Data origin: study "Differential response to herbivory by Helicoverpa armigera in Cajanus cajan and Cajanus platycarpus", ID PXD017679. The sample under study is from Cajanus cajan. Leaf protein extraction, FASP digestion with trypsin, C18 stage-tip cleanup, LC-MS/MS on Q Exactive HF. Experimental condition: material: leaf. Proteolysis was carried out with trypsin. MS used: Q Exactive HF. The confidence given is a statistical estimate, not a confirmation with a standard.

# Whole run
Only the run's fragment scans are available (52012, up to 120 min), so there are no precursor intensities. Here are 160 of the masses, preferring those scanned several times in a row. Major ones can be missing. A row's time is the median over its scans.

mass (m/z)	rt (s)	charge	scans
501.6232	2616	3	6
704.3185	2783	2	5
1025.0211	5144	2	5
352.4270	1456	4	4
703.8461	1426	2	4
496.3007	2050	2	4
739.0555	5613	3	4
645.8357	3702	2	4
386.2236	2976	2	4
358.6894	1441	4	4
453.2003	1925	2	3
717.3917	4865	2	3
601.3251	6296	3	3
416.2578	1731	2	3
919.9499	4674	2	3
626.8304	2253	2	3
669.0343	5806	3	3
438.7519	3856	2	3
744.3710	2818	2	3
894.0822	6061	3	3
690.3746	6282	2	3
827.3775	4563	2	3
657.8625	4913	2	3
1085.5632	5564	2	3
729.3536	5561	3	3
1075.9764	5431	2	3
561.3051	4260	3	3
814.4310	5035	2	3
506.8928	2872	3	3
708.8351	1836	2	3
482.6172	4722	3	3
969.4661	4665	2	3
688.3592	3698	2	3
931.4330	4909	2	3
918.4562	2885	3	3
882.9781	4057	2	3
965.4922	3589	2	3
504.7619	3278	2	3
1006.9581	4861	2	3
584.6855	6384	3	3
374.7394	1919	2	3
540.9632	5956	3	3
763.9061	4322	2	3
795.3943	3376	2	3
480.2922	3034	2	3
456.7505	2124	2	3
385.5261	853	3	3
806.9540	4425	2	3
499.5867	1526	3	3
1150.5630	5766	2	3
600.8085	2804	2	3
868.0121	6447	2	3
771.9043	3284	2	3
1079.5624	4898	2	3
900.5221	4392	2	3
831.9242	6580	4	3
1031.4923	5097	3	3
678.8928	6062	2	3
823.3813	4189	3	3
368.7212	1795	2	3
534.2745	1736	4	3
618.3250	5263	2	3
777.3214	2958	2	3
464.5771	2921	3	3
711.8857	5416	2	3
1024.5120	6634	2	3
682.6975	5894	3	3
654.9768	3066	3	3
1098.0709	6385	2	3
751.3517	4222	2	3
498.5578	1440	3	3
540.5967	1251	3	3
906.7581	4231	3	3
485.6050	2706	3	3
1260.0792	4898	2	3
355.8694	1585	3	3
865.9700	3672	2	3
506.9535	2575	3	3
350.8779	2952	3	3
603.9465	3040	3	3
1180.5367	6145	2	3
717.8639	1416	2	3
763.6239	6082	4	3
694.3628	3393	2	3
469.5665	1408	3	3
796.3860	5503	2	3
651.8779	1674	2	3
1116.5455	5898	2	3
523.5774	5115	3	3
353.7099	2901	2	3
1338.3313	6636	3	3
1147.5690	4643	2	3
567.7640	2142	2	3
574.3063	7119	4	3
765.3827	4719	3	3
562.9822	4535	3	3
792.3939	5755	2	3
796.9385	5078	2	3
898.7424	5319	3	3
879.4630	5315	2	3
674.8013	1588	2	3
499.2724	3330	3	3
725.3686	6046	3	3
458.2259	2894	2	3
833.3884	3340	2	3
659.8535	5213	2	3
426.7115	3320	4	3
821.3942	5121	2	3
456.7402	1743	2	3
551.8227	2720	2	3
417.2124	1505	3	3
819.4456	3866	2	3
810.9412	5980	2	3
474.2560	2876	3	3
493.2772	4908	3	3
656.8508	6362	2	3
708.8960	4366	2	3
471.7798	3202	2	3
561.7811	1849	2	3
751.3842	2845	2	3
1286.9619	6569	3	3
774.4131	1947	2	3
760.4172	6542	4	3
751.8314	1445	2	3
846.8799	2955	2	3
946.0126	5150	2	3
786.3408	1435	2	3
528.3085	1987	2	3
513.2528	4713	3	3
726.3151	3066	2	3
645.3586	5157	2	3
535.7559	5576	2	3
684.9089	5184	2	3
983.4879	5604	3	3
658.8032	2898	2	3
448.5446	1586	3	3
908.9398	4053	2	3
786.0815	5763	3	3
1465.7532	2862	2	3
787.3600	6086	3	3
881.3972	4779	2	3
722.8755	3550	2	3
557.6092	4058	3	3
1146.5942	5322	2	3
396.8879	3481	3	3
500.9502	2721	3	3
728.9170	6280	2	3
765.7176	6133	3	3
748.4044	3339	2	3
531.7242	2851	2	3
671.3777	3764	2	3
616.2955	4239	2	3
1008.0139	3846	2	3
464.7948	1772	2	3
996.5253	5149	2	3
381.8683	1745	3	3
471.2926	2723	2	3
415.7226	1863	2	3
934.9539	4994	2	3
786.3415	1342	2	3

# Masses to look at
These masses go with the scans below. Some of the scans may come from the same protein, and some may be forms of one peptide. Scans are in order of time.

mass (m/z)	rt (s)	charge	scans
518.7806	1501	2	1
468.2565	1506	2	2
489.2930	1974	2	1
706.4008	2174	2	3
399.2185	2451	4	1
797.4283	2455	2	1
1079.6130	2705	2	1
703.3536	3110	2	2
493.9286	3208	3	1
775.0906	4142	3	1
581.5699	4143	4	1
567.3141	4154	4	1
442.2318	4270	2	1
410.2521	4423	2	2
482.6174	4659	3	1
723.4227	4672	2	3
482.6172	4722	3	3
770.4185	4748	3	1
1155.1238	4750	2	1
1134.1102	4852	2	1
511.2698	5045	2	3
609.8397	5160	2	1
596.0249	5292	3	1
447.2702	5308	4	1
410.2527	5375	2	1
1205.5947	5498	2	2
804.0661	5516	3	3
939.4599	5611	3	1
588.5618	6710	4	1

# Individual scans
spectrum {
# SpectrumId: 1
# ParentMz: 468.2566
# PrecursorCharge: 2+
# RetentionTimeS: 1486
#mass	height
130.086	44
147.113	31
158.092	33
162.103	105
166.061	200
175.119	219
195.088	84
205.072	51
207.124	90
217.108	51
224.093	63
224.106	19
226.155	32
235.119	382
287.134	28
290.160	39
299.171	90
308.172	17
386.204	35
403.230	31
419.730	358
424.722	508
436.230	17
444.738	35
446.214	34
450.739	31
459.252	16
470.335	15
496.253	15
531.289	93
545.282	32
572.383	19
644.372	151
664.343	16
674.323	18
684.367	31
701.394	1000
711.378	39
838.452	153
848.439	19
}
Plausible peptides:
* PHGIQVER (99%)
Protein: Ribulose bisphosphate carboxylase large chain (rbcL, O63094)
What each peak is: 701.39 y6; 235.12 b2; 419.73 y7(2+); 175.12 y1; 838.45 y7; 644.37 y5; 531.29 y4; 299.17 int GIQ; 207.12 a2; 195.09 int HG; 217.11 b2-H2O; 386.20 y3-NH3; 158.09 y1-NH3; 684.37 y6-NH3; 403.23 y3; 287.13 y2-NH3; 308.17 int HGI; 436.23 int HGIQ; 459.25 precursor-H2O(2+)

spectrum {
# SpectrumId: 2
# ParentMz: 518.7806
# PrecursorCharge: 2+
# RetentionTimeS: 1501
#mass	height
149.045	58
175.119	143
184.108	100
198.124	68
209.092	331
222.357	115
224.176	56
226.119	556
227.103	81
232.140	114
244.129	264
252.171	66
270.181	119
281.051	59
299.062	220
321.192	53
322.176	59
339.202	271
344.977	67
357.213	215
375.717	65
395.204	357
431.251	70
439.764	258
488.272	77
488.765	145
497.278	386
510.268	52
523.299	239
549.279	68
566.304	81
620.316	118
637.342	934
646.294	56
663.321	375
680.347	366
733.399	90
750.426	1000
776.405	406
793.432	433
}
Plausible peptides:
* DKLNK(+43.01)YGR (85%)
Protein: Ribulose bisphosphate carboxylase large chain (rbcL, O63094)
What each peak is: 226.12 b2-H2O; 793.43 y6; 776.41 y6-NH3; 663.32 y5-NH3; 680.35 y5; 395.20 y3; 339.20 b3-H2O; 244.13 b2; 357.21 b3; 175.12 y1; 232.14 y2; 566.30 y4; 227.10 b2-NH3; 549.28 y4-NH3; 510.27 precursor-NH3(2+)

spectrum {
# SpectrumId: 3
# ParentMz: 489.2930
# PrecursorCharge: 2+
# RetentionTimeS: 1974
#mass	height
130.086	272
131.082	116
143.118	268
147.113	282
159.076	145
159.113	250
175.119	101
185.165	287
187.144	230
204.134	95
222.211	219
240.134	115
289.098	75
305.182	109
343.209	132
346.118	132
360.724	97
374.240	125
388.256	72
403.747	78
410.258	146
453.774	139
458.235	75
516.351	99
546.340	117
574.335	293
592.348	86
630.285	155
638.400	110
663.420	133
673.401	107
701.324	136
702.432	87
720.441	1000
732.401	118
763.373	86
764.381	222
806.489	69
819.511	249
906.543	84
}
Plausible peptides:
* ASVGFK(+14.02)AGVK (85%)
Protein: Ribulose bisphosphate carboxylase large chain (rbcL, O63094)
What each peak is: 720.44 y7; 147.11 y1; 130.09 y1-NH3; 819.51 y8; 410.26 y8(2+); 159.08 b2; 453.77 y9(2+); 663.42 y6; 374.24 y4; 732.40 b8; 131.08 a2; 240.13 b3-H2O; 516.35 y5; 360.72 y7(2+); 906.54 y9

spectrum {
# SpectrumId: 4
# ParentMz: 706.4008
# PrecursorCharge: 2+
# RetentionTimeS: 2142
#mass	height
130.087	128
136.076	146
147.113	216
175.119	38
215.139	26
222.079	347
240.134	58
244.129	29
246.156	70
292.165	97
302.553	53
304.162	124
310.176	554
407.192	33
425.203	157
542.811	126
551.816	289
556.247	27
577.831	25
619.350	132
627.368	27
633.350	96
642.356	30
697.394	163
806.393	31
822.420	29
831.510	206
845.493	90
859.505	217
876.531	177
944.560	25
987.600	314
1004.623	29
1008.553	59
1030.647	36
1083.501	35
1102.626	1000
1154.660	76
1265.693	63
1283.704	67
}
Against scan 3, this peptide measures about 434.22 Da heavier. The peaks in common include that scan's y1. Moved by the same mass, divided by the ion's charge: scan 3's y7 to 1154.66 (y10 here), y7(2+) to 577.83 (y10(2+) here), y8(2+) to 627.37 (y11(2+) here).
Plausible peptides:
* ASVGFK(+42.05)AGVKDYK (75%)
* ASVGFKAGVK(+42.05)DYK (5%)
Protein: Ribulose bisphosphate carboxylase large chain (rbcL, O63094)
What each peak is for the first candidate: 1102.63 b11; 310.18 y2; 987.60 b10; 551.82 b11(2+); 859.51 b9; 147.11 y1; 831.51 a9; 697.39 precursor-H2O(2+); 425.20 y3; 136.08 imm(Y); 130.09 y1-NH3; 542.81 b11-H2O(2+); 292.17 y2-H2O; 633.35 b12(2+); 1154.66 y10; 1265.69 b12; 240.13 b3-H2O; 407.19 y3-H2O; 244.13 int KD; 627.37 y11(2+); 577.83 y10(2+)

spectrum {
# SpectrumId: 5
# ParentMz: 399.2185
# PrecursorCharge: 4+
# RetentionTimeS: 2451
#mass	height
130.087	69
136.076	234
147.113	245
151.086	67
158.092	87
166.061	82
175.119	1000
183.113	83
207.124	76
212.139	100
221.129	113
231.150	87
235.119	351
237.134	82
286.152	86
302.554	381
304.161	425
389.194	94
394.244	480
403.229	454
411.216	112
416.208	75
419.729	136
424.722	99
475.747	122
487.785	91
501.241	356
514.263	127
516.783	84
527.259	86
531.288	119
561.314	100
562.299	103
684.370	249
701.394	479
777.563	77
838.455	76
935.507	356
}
Against scan 1, this peptide measures about 658.35 Da heavier. Recurring here: that scan's y1, y3, y4, y6, y7 and y7(2+).
Plausible peptides:
* KTFQGPPHGIQVER (99%)
Protein: Ribulose bisphosphate carboxylase large chain (rbcL, O63094)
What each peak is: 175.12 y1; 701.39 y6; 403.23 y3; 304.16 y2; 935.51 y8; 235.12 int PH; 684.37 y6-NH3; 419.73 y7(2+); 514.26 y4-NH3; 475.75 b9(2+); 531.29 y4; 411.22 y7-NH3(2+); 562.30 b5; 212.14 b2-H2O; 389.19 int GPPH; 158.09 y1-NH3; 286.15 y2-H2O; 516.78 y9(2+); 838.46 y7; 207.12 int PH-CO

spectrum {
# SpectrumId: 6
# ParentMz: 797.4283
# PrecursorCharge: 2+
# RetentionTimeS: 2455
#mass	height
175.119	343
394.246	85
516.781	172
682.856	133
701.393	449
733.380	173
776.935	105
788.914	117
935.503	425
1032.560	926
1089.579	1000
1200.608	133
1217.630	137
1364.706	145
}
Same neutral mass as scan 5, in a different charge state and at about the same time. The peaks in common include scan 5's y1, y6, y8 and y9(2+).
Plausible peptides:
* KTFQGPPHGIQVER (99%)
Protein: Ribulose bisphosphate carboxylase large chain (rbcL, O63094)
What each peak is: 1089.58 y10; 1032.56 y9; 701.39 y6; 935.50 y8; 175.12 y1; 733.38 y13(2+); 516.78 y9(2+); 1364.71 y12; 1217.63 y11; 682.86 y12(2+); 1200.61 y11-NH3; 788.91 precursor-NH3(2+)

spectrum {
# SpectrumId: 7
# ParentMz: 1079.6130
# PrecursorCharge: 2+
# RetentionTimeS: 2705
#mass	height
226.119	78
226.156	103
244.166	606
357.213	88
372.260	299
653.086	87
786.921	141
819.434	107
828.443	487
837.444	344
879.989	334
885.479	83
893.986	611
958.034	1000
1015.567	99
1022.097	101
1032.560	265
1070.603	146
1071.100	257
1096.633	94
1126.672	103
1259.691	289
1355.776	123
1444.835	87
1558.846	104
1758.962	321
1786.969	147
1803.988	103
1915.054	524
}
Plausible peptides:
* DKLNK(+57.02)YGRPLLGC(+57.02)TIKPK (70%)
Protein: Ribulose bisphosphate carboxylase large chain (rbcL, O63094), if the peptide is right
What each peak is: 958.03 b16(2+); 893.99 b15(2+); 244.17 y2; 1915.05 b16; 828.44 b14-H2O(2+); 837.44 b14(2+); 1758.96 a15; 372.26 y3; 1032.56 b8; 1071.10 precursor-NH3(2+); 1786.97 b15; 1070.60 precursor-H2O(2+); 786.92 b13(2+); 1355.78 b11; 819.43 b6; 226.16 y2-H2O; 1126.67 y10; 1022.10 y17(2+); 357.21 b3; 885.48 b15-NH3(2+); 226.12 b2-H2O

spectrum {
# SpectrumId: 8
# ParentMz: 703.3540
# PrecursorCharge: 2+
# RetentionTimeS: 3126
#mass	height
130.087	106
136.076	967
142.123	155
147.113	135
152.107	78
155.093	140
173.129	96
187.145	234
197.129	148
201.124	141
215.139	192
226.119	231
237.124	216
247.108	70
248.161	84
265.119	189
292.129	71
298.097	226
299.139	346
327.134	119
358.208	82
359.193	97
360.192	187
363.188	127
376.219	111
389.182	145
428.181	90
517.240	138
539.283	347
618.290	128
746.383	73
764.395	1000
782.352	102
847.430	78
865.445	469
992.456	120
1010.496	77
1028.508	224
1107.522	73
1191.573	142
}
Plausible peptides:
* LTYYTPQYQTK (99%)
Protein: Ribulose bisphosphate carboxylase large chain (rbcL, O63094)
What each peak is: 764.40 y6; 136.08 imm(Y); 865.45 y7; 539.28 y4; 299.14 int YY-CO; 187.15 a2; 226.12 int PQ; 1028.51 y8; 237.12 int TY-CO; 215.14 b2; 265.12 int TY; 360.19 b3-H2O; 197.13 b2-H2O; 389.18 int PQY; 1191.57 y9; 517.24 int PQYQ; 147.11 y1; 618.29 int PQYQT; 327.13 int YY; 376.22 y3; 130.09 y1-NH3; 359.19 y3-NH3; 428.18 int TYY; 248.16 y2; 358.21 y3-H2O; 847.43 y7-H2O; 1010.50 y8-H2O; 746.38 y6-H2O; 292.13 int QY; 247.11 int TY-H2O

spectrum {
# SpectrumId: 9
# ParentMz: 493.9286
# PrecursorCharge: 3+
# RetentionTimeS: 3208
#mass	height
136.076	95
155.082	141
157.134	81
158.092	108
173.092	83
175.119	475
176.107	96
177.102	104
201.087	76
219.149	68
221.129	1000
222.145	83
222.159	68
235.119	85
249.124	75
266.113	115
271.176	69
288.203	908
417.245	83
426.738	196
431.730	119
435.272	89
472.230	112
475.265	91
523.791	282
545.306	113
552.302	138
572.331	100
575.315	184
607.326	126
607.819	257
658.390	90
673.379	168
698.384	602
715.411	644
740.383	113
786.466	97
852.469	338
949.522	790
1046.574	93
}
Plausible peptides:
* TFQGPPHGIQVE(+14.02)R (85%)
Protein: Ribulose bisphosphate carboxylase large chain (rbcL, O63094)
What each peak is: 221.13 a2; 949.52 y8; 715.41 y6; 698.38 y6-NH3; 175.12 y1; 852.47 y7; 523.79 y9(2+); 607.82 y11-NH3(2+); 426.74 y7(2+); 155.08 int GP; 552.30 y10(2+); 607.33 y11-H2O(2+); 545.31 y4; 158.09 y1-NH3; 1046.57 y9; 475.27 y8(2+); 658.39 y5; 235.12 int PH; 417.25 y3; 249.12 b2

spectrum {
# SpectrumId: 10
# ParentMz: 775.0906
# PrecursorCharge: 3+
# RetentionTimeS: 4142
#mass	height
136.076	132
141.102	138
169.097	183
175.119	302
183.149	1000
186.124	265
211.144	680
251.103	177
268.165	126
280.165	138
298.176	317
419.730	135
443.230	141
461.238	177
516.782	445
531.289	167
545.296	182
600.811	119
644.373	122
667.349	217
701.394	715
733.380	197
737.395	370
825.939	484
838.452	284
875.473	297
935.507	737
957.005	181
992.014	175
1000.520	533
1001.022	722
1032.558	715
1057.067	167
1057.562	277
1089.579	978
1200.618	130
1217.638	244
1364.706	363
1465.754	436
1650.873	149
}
Relative to scan 5, the neutral mass is about 729.41 Da heavier. The peaks in common include scan 5's y1, y4, y6, y7, y7(2+), y8 and y9(2+).
Plausible peptides:
* IPISYVK(+57.02)TFQGPPHGIQVER (90%)
Protein: Ribulose bisphosphate carboxylase large chain (rbcL, O63094)
What each peak is: 183.15 a2; 1089.58 y10; 935.51 y8; 1001.02 y17(2+) M+1; 701.39 y6; 1032.56 y9; 211.14 b2; 1000.52 y17(2+); 825.94 y14(2+); 516.78 y9(2+); 1465.75 y13; 737.40 y19(3+); 1364.71 y12; 298.18 int PIS; 175.12 y1; 875.47 y15(2+); 838.45 y7; 1057.56 y18(2+) M+1; 1217.64 y11; 667.35 y17(3+); 733.38 y13(2+); 545.30 y10(2+); 957.01 y16(2+); 461.24 int PISY; 251.10 int SY; 992.01 y17-NH3(2+); 531.29 y4; 1057.07 y18(2+); 1650.87 y14; 280.17 int PIS-H2O; 419.73 y7(2+); 136.08 imm(Y); 1200.62 y11-NH3; 644.37 y5; 600.81 y11-NH3(2+)

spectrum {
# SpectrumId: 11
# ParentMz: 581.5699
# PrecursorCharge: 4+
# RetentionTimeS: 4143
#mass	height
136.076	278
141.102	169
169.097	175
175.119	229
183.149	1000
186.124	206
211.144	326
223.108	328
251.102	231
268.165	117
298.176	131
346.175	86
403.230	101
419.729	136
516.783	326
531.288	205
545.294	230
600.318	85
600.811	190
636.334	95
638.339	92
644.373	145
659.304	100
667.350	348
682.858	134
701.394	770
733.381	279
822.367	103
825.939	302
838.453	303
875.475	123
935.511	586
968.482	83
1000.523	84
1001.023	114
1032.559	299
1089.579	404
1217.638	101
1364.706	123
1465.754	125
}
The same neutral mass as scan 10, in a different charge state and at about the same time. Recurring here: that scan's y11, y12, y13, y13(2+), y14(2+), y15(2+), y17(2+) and y17(3+).
Plausible peptides:
* IPISYVK(+57.02)TFQGPPHGIQVER (90%)
Protein: Ribulose bisphosphate carboxylase large chain (rbcL, O63094)
What each peak is: 183.15 a2; 701.39 y6; 935.51 y8; 1089.58 y10; 667.35 y17(3+); 223.11 int SY-CO; 516.78 y9(2+); 211.14 b2; 838.45 y7; 825.94 y14(2+); 1032.56 y9; 733.38 y13(2+); 136.08 imm(Y); 251.10 int SY; 545.29 y10(2+); 175.12 y1; 531.29 y4; 600.81 y11-NH3(2+); 644.37 y5; 419.73 y7(2+); 682.86 y12(2+); 298.18 int PIS; 1465.75 y13; 875.48 y15(2+); 1364.71 y12; 1001.02 y17(2+) M+1; 403.23 y3; 1217.64 y11; 638.34 y16(3+); 600.32 y11-H2O(2+); 1000.52 y17(2+)

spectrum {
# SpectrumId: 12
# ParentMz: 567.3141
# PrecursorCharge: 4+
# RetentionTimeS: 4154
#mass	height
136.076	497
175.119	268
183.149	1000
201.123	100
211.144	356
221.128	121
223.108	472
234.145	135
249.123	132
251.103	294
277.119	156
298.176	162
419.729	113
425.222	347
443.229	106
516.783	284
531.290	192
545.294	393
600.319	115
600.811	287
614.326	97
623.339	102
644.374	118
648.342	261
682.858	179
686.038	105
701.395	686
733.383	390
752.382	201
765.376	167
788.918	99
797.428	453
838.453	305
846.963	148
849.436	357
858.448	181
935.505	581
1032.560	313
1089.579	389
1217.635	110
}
Relative to scan 10, this peptide measures about 57.02 Da lighter. Recurring here: scan 10's y7(2+), y8, y9, y9(2+), y10, y10(2+), y11 and y13(2+). Moved by the same mass, divided by the ion's charge: scan 10's y14(2+) to 797.43, y15(2+) to 846.96, y17(3+) to 648.34.
Plausible peptides:
* IPISYVKTFQGPPHGIQVER (99%)
Protein: Ribulose bisphosphate carboxylase large chain (rbcL, O63094)
What each peak is: 183.15 a2; 701.40 y6; 935.51 y8; 136.08 imm(Y); 223.11 int SY-CO; 797.43 y14(2+); 545.29 y10(2+); 733.38 y13(2+); 1089.58 y10; 211.14 b2; 1032.56 y9; 838.45 y7; 251.10 int SY; 600.81 y11-NH3(2+); 516.78 y9(2+); 175.12 y1; 648.34 y17(3+); 531.29 y4; 682.86 y12(2+); 298.18 int PIS; 846.96 y15(2+); 249.12 int TF; 221.13 int TF-CO; 644.37 y5; 600.32 y11-H2O(2+); 419.73 y7(2+); 1217.64 y11; 686.04 y18(3+); 201.12 int IS; 788.92 y14-NH3(2+)

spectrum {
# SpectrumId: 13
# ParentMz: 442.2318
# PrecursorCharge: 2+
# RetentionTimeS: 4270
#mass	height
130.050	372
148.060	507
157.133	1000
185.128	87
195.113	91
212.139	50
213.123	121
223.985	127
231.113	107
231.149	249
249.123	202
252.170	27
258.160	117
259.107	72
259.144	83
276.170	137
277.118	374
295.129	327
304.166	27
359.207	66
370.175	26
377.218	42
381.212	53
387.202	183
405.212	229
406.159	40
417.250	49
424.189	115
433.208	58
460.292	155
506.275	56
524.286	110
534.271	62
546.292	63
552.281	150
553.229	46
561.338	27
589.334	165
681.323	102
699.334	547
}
Plausible peptides:
* AIKFEFE (95%)
Protein: a variant or close relative of Ribulose bisphosphate carboxylase large chain (rbcL, O63094)
What each peak is: 157.13 a2; 699.33 y5; 148.06 y1; 277.12 y2-H2O; 130.05 y1-H2O; 295.13 y2; 405.21 int KFE; 387.20 int KFE-H2O; 589.33 b5; 460.29 b4; 552.28 int KFEF; 276.17 int KF; 424.19 int FEF; 681.32 y5-H2O; 185.13 b2; 553.23 y4-H2O; 406.16 y3-H2O; 561.34 a5

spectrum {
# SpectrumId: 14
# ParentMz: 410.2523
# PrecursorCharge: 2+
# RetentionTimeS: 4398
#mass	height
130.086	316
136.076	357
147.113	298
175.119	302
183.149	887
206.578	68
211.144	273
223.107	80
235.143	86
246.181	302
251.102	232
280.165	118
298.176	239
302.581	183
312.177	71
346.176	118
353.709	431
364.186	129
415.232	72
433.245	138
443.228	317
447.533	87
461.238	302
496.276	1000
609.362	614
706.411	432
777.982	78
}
Plausible peptides:
* IPISYVK (99%)
Protein: Ribulose bisphosphate carboxylase large chain (rbcL, O63094)
What each peak is: 496.28 y4; 183.15 a2; 609.36 y5; 706.41 y6; 353.71 y6(2+); 136.08 imm(Y); 130.09 y1-NH3; 461.24 int PISY; 246.18 y2; 147.11 y1; 211.14 b2; 298.18 int PIS; 251.10 int SY; 364.19 int ISY; 346.18 int ISY-H2O; 280.17 int PIS-H2O; 223.11 int SY-CO

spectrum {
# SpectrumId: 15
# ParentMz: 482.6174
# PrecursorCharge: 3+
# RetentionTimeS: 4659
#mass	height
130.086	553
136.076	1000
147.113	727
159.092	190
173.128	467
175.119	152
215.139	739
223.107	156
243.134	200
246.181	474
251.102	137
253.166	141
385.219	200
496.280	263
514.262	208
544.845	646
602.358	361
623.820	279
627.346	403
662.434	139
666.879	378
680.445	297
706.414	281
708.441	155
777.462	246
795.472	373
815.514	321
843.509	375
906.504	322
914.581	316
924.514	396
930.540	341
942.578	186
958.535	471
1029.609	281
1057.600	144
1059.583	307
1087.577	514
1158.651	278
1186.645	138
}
Against scan 14, the neutral mass is about 626.34 Da heavier. Shared peaks include that scan's y1, y2, y4 and y6. Moved by the same mass, divided by the ion's charge: scan 14's y6(2+) to 666.88 (y11(2+) here).
Plausible peptides:
* LEDLRIPISYVK (99%)
Protein: Ribulose bisphosphate carboxylase large chain (rbcL, O63094)
What each peak is: 136.08 imm(Y); 215.14 a2; 147.11 y1; 544.85 y9(2+); 130.09 y1-NH3; 246.18 y2; 627.35 b5; 666.88 y11(2+); 602.36 y10(2+); 706.41 y6; 496.28 y4; 514.26 int EDLR; 385.22 int DLR; 243.13 b2; 223.11 int SY-CO; 251.10 int SY

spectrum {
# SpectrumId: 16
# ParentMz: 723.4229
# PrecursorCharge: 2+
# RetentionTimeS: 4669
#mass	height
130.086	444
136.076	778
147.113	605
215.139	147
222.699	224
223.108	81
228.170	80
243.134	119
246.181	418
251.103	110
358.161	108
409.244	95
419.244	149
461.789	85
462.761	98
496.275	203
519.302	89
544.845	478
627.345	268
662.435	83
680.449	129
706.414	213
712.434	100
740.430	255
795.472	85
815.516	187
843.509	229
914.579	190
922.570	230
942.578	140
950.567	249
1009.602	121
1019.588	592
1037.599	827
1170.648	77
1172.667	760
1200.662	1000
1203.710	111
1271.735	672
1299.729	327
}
Same neutral mass as scan 15, at another charge and at about the same time. Recurring here: that scan's b2, b5, y1, y2, y4, y6 and y9(2+).
Plausible peptides:
* LEDLRIPISYVK (99%)
Protein: Ribulose bisphosphate carboxylase large chain (rbcL, O63094)
What each peak is: 1200.66 b10; 1037.60 b9; 136.08 imm(Y); 1172.67 a10; 1271.74 a11; 147.11 y1; 1019.59 b9-H2O; 544.85 y9(2+); 130.09 y1-NH3; 246.18 y2; 1299.73 b11; 627.35 b5; 740.43 b6; 950.57 b8; 922.57 a8; 706.41 y6; 496.28 y4; 419.24 b7(2+); 215.14 a2; 1009.60 a9; 243.13 b2; 1203.71 y10; 251.10 int SY; 358.16 b3; 712.43 a6; 409.24 y3; 519.30 b9(2+); 223.11 int SY-CO; 228.17 y2-H2O

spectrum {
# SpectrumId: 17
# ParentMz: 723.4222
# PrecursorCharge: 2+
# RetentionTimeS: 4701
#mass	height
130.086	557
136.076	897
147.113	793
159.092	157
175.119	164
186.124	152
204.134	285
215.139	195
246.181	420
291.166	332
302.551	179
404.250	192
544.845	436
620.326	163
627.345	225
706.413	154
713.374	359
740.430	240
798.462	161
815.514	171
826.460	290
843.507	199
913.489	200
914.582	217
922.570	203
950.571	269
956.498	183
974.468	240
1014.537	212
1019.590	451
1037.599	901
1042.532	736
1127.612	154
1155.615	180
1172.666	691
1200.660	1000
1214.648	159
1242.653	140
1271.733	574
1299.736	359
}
Same neutral mass as scan 15, in a different charge state. Shared peaks include scan 15's b5, y1, y2, y6 and y9(2+).
Plausible peptides:
* LEDLRIPISYVK (98%)
Protein: Ribulose bisphosphate carboxylase large chain (rbcL, O63094)
What each peak is: 1200.66 b10; 1037.60 b9; 136.08 imm(Y); 147.11 y1; 1172.67 a10; 1271.73 a11; 130.09 y1-NH3; 1019.59 b9-H2O; 544.85 y9(2+); 246.18 y2; 1299.74 b11; 950.57 b8; 740.43 b6; 627.35 b5; 922.57 a8; 215.14 a2; 706.41 y6

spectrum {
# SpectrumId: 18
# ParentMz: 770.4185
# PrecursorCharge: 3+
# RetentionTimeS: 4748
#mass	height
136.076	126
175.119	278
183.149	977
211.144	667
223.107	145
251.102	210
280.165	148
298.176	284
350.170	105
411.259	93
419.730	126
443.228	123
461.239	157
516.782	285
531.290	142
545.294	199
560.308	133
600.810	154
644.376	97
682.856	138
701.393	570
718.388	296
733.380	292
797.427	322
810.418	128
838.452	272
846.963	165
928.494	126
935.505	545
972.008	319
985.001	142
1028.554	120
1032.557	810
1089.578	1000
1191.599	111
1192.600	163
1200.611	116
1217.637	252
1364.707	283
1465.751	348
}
Plausible peptides: no confident match

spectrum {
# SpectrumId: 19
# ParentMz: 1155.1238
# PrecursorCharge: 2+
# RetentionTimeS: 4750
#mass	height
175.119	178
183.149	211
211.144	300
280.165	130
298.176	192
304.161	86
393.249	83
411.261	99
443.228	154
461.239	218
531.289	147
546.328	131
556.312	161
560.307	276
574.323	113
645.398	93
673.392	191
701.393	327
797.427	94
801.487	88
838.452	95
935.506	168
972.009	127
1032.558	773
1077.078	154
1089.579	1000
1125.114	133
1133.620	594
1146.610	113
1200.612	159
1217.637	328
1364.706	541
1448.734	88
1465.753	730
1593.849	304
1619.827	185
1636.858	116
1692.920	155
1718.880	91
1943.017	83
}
Relative to scan 10, this peptide measures about 14.02 Da lighter. The peaks in common include scan 10's y6, y7, y8, y9, y10, y11, y12 and y13. Moved by the same mass: that scan's y14 to 1636.86.
Plausible peptides:
* IPISYVK(+43.01)TFQGPPHGIQVER (90%)
Protein: Ribulose bisphosphate carboxylase large chain (rbcL, O63094)
What each peak is: 1089.58 y10; 1032.56 y9; 1465.75 y13; 1364.71 y12; 1217.64 y11; 701.39 y6; 211.14 b2; 560.31 int PISYV; 461.24 int PISY; 183.15 a2; 298.18 int PIS; 673.39 b6; 1619.83 y14-NH3; 175.12 y1; 935.51 y8; 556.31 b5-H2O; 1200.61 y11-NH3; 531.29 y4; 546.33 a5; 280.17 int PIS-H2O; 1636.86 y14; 574.32 b5; 1146.61 precursor-NH3(2+); 411.26 b4; 838.45 y7; 645.40 a6; 1448.73 y13-NH3; 304.16 y2; 393.25 b4-H2O

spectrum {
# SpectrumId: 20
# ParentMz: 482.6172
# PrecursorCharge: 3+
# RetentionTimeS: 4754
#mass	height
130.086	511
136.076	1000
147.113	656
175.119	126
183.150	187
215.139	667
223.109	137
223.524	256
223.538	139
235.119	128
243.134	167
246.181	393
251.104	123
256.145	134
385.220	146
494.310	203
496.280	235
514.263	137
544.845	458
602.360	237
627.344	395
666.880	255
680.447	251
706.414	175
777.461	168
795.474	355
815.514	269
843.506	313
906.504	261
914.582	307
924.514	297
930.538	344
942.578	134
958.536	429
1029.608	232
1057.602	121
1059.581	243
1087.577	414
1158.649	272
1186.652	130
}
Same neutral mass as scan 17, at another charge. Shared peaks include that scan's b5, y1, y2, y6 and y9(2+).
Plausible peptides:
* LEDLRIPISYVK (99%)
Protein: Ribulose bisphosphate carboxylase large chain (rbcL, O63094)
What each peak is: 136.08 imm(Y); 215.14 a2; 147.11 y1; 130.09 y1-NH3; 544.85 y9(2+); 627.34 b5; 246.18 y2; 666.88 y11(2+); 602.36 y10(2+); 496.28 y4; 706.41 y6; 243.13 b2; 385.22 int DLR; 514.26 int EDLR; 223.11 int SY-CO; 251.10 int SY

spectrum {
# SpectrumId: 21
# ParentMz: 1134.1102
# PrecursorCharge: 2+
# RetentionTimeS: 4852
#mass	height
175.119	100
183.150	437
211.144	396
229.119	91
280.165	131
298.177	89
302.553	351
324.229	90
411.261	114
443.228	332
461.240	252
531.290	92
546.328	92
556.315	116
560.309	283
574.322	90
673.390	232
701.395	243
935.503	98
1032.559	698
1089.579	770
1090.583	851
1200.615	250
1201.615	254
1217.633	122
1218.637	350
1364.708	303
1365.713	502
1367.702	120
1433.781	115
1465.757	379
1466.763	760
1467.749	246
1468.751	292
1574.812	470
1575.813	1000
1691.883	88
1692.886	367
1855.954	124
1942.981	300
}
Plausible peptides:
* IPISYVKTFQGPPHGIQVER with an M+1 precursor (45%)
Protein: Ribulose bisphosphate carboxylase large chain (rbcL, O63094), if the peptide is right
What each peak is: 1090.58 y10 M+1; 1089.58 y10; 1466.76 y13 M+1; 1032.56 y9; 1365.71 y12 M+1; 183.15 a2; 211.14 b2; 1465.76 y13; 1218.64 y11 M+1; 1364.71 y12; 560.31 int PISYV; 1201.62 y11-NH3 M+1; 461.24 int PISY; 1200.62 y11-NH3; 701.40 y6; 673.39 b6; 280.17 int PIS-H2O; 1217.63 y11; 556.32 b5-H2O; 411.26 b4; 175.12 y1; 935.50 y8; 531.29 y4; 546.33 a5; 229.12 int VE; 324.23 b3; 574.32 b5; 298.18 int PIS

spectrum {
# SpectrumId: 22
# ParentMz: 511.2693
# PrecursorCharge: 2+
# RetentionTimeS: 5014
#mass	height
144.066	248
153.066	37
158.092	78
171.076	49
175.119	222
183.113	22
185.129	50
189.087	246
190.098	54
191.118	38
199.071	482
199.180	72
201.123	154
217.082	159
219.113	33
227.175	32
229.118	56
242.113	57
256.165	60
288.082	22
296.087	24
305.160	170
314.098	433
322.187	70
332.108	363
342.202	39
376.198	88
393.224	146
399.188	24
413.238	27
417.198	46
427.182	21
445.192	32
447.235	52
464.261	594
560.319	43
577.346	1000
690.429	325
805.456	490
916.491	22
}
Plausible peptides:
* DTDILAAFR (99%)
Protein: Ribulose bisphosphate carboxylase large chain (rbcL, O63094)
What each peak is: 577.35 y5; 464.26 y4; 805.46 y7; 199.07 b2-H2O; 314.10 b3-H2O; 332.11 b3; 690.43 y6; 189.09 a2; 175.12 y1; 305.16 y2-NH3; 217.08 b2; 201.12 int DI-CO; 393.22 y3; 376.20 y3-NH3; 158.09 y1-NH3; 199.18 int IL-CO; 322.19 y2; 256.17 int LAA; 229.12 int DI; 447.24 y4-NH3; 185.13 int LA; 417.20 a4; 560.32 y5-NH3; 342.20 int DIL; 191.12 int AF-CO; 219.11 int AF; 445.19 b4; 227.18 int IL; 413.24 int DILA; 427.18 b4-H2O

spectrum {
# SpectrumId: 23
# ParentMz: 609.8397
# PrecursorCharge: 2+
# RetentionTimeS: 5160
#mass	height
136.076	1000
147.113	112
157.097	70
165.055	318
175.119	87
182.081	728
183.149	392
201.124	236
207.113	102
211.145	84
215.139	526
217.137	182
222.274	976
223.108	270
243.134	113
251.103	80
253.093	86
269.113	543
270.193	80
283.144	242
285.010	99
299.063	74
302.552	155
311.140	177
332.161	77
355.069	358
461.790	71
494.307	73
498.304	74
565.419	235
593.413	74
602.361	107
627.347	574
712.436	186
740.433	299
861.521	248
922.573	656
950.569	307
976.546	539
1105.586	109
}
Against scan 20, this peptide measures about 227.16 Da lighter. The peaks in common include scan 20's b2 and b5. Shifted by that mass: that scan's y4 to 269.11 (y2 here).
Plausible peptides:
* LEDLRIPISY (99%)
Protein: Ribulose bisphosphate carboxylase large chain (rbcL, O63094)
What each peak is: 136.08 imm(Y); 182.08 y1; 922.57 a8; 627.35 b5; 269.11 y2; 976.55 y8; 215.14 a2; 183.15 int IP-CO; 950.57 b8; 740.43 b6; 861.52 y7; 201.12 int IS; 712.44 a6; 243.13 b2; 1105.59 y9; 211.15 int IP; 251.10 y2-H2O; 270.19 int LR; 498.30 int DLRI

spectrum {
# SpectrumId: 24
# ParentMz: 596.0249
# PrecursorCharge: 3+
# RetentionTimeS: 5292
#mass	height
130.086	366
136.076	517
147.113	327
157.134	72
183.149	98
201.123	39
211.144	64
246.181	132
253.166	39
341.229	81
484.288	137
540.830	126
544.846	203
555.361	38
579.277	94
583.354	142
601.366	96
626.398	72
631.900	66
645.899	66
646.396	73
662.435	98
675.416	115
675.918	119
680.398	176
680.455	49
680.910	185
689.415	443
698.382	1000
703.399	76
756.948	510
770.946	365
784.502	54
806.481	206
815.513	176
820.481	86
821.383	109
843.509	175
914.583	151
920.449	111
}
Compared with scan 16, the neutral mass is about 340.22 Da heavier. The peaks in common include that scan's y1, y2 and y9(2+). Shifted by that mass, divided by the ion's charge: that scan's b2 to 583.35 (b5 here), b3 to 698.38 (b6 here), b9(2+) to 689.42 (b12(2+) here).
Plausible peptides:
* ALRLEDLRIPISYVK (99%)
Protein: Ribulose bisphosphate carboxylase large chain (rbcL, O63094)
What each peak is: 698.38 b6; 136.08 imm(Y); 689.42 b12(2+); 130.09 y1-NH3; 770.95 b13(2+); 147.11 y1; 544.85 y9(2+); 583.35 b5; 484.29 b8(2+); 246.18 y2; 540.83 b9(2+); 183.15 int IP-CO; 820.48 b14(2+); 341.23 b3; 646.40 b11(2+) M+1; 157.13 a2; 645.90 b11(2+); 211.14 int IP; 201.12 int IS; 555.36 a5

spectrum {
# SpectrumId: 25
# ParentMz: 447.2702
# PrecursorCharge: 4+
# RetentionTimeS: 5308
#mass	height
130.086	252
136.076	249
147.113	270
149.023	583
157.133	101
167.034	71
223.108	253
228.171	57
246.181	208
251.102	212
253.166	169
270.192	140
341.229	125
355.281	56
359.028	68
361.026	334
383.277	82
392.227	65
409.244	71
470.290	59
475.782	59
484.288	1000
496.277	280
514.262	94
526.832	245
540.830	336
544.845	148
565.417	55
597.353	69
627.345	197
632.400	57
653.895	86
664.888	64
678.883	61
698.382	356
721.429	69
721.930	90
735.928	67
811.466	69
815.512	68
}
Same neutral mass as scan 24, in a different charge state and at about the same time. Shared peaks include scan 24's b3, b6, b8(2+), b9(2+), y1, y2 and y9(2+).
Plausible peptides:
* ALRLEDLRIPISYVK (99%)
Protein: Ribulose bisphosphate carboxylase large chain (rbcL, O63094)
What each peak is: 484.29 b8(2+); 698.38 b6; 540.83 b9(2+); 496.28 y4; 147.11 y1; 223.11 int SY-CO; 130.09 y1-NH3; 136.08 imm(Y); 251.10 int SY; 246.18 y2; 544.85 y9(2+); 270.19 int LR; 341.23 b3; 157.13 a2; 514.26 int RLED; 383.28 int LRL; 409.24 y3; 811.47 b7; 228.17 y2-H2O

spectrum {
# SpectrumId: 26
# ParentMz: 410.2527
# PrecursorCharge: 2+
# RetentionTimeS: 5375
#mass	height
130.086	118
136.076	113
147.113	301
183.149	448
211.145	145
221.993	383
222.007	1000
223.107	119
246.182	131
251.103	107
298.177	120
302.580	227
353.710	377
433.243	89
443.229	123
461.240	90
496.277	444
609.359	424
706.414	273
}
The same precursor as scan 14, but 16 min later. Recurring here: that scan's b2, y1, y2, y4, y5, y6 and y6(2+).
Plausible peptides:
* IPISYVK (99%)
Protein: Ribulose bisphosphate carboxylase large chain (rbcL, O63094)
What each peak is: 183.15 a2; 496.28 y4; 609.36 y5; 353.71 y6(2+); 147.11 y1; 706.41 y6; 211.15 b2; 246.18 y2; 298.18 int PIS; 223.11 int SY-CO; 130.09 y1-NH3; 136.08 imm(Y); 251.10 int SY; 461.24 int PISY

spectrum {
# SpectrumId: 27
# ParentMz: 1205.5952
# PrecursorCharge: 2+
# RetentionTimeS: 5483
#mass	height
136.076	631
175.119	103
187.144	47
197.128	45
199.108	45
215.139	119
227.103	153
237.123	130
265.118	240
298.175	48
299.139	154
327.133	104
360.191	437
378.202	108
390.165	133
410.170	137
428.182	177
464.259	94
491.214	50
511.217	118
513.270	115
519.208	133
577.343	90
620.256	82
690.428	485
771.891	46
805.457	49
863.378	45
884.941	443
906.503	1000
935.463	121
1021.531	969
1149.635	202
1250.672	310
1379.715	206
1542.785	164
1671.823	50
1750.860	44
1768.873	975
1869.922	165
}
Plausible peptides: no reliable match

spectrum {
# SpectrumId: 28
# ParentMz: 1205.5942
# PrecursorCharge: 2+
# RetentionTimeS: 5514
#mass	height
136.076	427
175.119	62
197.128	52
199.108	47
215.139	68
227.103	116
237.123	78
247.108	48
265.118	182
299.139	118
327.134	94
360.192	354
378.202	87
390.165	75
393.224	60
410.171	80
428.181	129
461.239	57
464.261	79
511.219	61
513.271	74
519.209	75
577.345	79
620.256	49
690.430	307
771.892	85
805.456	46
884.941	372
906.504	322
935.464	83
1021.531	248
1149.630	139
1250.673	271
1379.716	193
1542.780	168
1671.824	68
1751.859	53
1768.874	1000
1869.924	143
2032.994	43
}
Plausible peptides: unassigned

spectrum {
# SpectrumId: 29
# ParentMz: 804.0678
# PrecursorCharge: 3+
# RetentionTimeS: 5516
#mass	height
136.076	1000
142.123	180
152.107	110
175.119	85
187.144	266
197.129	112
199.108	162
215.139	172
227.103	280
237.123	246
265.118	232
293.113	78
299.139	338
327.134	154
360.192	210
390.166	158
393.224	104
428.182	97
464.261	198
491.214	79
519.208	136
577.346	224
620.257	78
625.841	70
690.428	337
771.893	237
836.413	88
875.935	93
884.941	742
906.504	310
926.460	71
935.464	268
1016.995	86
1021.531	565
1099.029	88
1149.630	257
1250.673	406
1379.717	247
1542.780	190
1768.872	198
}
Plausible peptides: none found

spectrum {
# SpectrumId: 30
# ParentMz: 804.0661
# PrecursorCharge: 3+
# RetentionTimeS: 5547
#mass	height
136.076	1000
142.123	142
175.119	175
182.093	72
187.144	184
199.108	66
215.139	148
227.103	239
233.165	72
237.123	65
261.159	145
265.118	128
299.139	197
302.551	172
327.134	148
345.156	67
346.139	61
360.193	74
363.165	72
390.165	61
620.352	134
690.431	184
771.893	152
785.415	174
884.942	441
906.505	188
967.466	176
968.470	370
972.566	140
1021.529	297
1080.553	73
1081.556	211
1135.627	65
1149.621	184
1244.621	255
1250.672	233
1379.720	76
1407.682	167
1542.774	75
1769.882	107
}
Plausible peptides: no reliable match

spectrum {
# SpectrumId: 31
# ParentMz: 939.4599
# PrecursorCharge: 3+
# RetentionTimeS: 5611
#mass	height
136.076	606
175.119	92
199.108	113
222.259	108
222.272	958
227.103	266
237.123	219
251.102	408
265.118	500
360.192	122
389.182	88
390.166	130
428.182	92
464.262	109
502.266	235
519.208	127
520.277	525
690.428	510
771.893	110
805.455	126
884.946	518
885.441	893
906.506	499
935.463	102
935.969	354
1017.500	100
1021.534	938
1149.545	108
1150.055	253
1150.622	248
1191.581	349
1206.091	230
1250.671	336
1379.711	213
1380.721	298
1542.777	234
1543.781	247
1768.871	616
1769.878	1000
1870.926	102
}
Plausible peptides: not identified

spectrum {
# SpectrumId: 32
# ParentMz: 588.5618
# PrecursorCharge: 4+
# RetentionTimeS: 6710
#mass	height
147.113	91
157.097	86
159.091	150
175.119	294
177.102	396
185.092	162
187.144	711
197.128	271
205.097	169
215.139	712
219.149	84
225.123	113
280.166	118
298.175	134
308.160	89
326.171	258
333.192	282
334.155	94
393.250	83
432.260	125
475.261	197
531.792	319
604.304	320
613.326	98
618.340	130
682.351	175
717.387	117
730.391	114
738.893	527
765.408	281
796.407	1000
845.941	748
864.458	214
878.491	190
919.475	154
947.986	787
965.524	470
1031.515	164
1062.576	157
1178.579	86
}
Plausible peptides:
* EITLGFVDLLRDDFIEK(+57.02)DR (70%)
Protein: a variant or close relative of Ribulose bisphosphate carboxylase large chain (rbcL, O63094), if the peptide is right
What each peak is: 796.41 y12(2+); 947.99 y15(2+); 845.94 y13(2+); 215.14 a2; 738.89 y11(2+); 177.10 int GF-CO; 604.30 y4; 175.12 y1; 326.17 b3-H2O; 864.46 y6; 475.26 y3; 682.35 y10(2+); 205.10 int GF; 919.48 y14(2+); 159.09 y3(3+); 717.39 y5; 225.12 b2-H2O

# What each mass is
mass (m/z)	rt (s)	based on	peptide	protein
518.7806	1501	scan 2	DKLNK(+43.01)YGR	rbcL
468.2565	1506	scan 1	PHGIQVER	rbcL
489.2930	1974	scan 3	ASVGFK(+14.02)AGVK	rbcL
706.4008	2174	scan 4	ASVGFK(+42.05)AGVKDYK (site uncertain)	rbcL
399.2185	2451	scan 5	KTFQGPPHGIQVER	rbcL
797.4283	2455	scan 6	KTFQGPPHGIQVER	rbcL
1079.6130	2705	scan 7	DKLNK(+57.02)YGRPLLGC(+57.02)TIKPK (uncertain)	rbcL, if the peptide is right
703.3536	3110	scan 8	LTYYTPQYQTK	rbcL
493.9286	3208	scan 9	TFQGPPHGIQVE(+14.02)R	rbcL
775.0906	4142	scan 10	IPISYVK(+57.02)TFQGPPHGIQVER	rbcL
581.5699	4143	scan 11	IPISYVK(+57.02)TFQGPPHGIQVER	rbcL
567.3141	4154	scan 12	IPISYVKTFQGPPHGIQVER	rbcL
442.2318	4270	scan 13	AIKFEFE	a variant or close relative of rbcL
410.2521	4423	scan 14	IPISYVK	rbcL
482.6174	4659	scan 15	LEDLRIPISYVK	rbcL
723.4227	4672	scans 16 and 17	LEDLRIPISYVK	rbcL
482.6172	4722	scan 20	LEDLRIPISYVK	rbcL
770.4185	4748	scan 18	unknown	-
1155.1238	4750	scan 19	IPISYVK(+43.01)TFQGPPHGIQVER	rbcL
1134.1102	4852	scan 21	IPISYVKTFQGPPHGIQVER with an M+1 precursor (only a guess)	rbcL, if the peptide is right
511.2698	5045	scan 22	DTDILAAFR	rbcL
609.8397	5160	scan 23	LEDLRIPISY	rbcL
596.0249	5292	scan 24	ALRLEDLRIPISYVK	rbcL
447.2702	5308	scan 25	ALRLEDLRIPISYVK	rbcL
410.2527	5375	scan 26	IPISYVK	rbcL
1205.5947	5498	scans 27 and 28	unknown	-
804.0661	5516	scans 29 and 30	unknown	-
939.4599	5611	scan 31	unknown	-
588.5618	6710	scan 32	EITLGFVDLLRDDFIEK(+57.02)DR (uncertain)	a variant or close relative of rbcL, if the peptide is right

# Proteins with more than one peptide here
- Scans 1, 2, 3, 4, 5, 6, 8, 9, 10, 11, 12, 13, 14, 15, 16, 17, 19, 20, 22, 23, 24, 25 and 26: 14 peptides of Ribulose bisphosphate carboxylase large chain (rbcL, O63094) or of its close relatives. Scans 7, 21 and 32 may belong here too.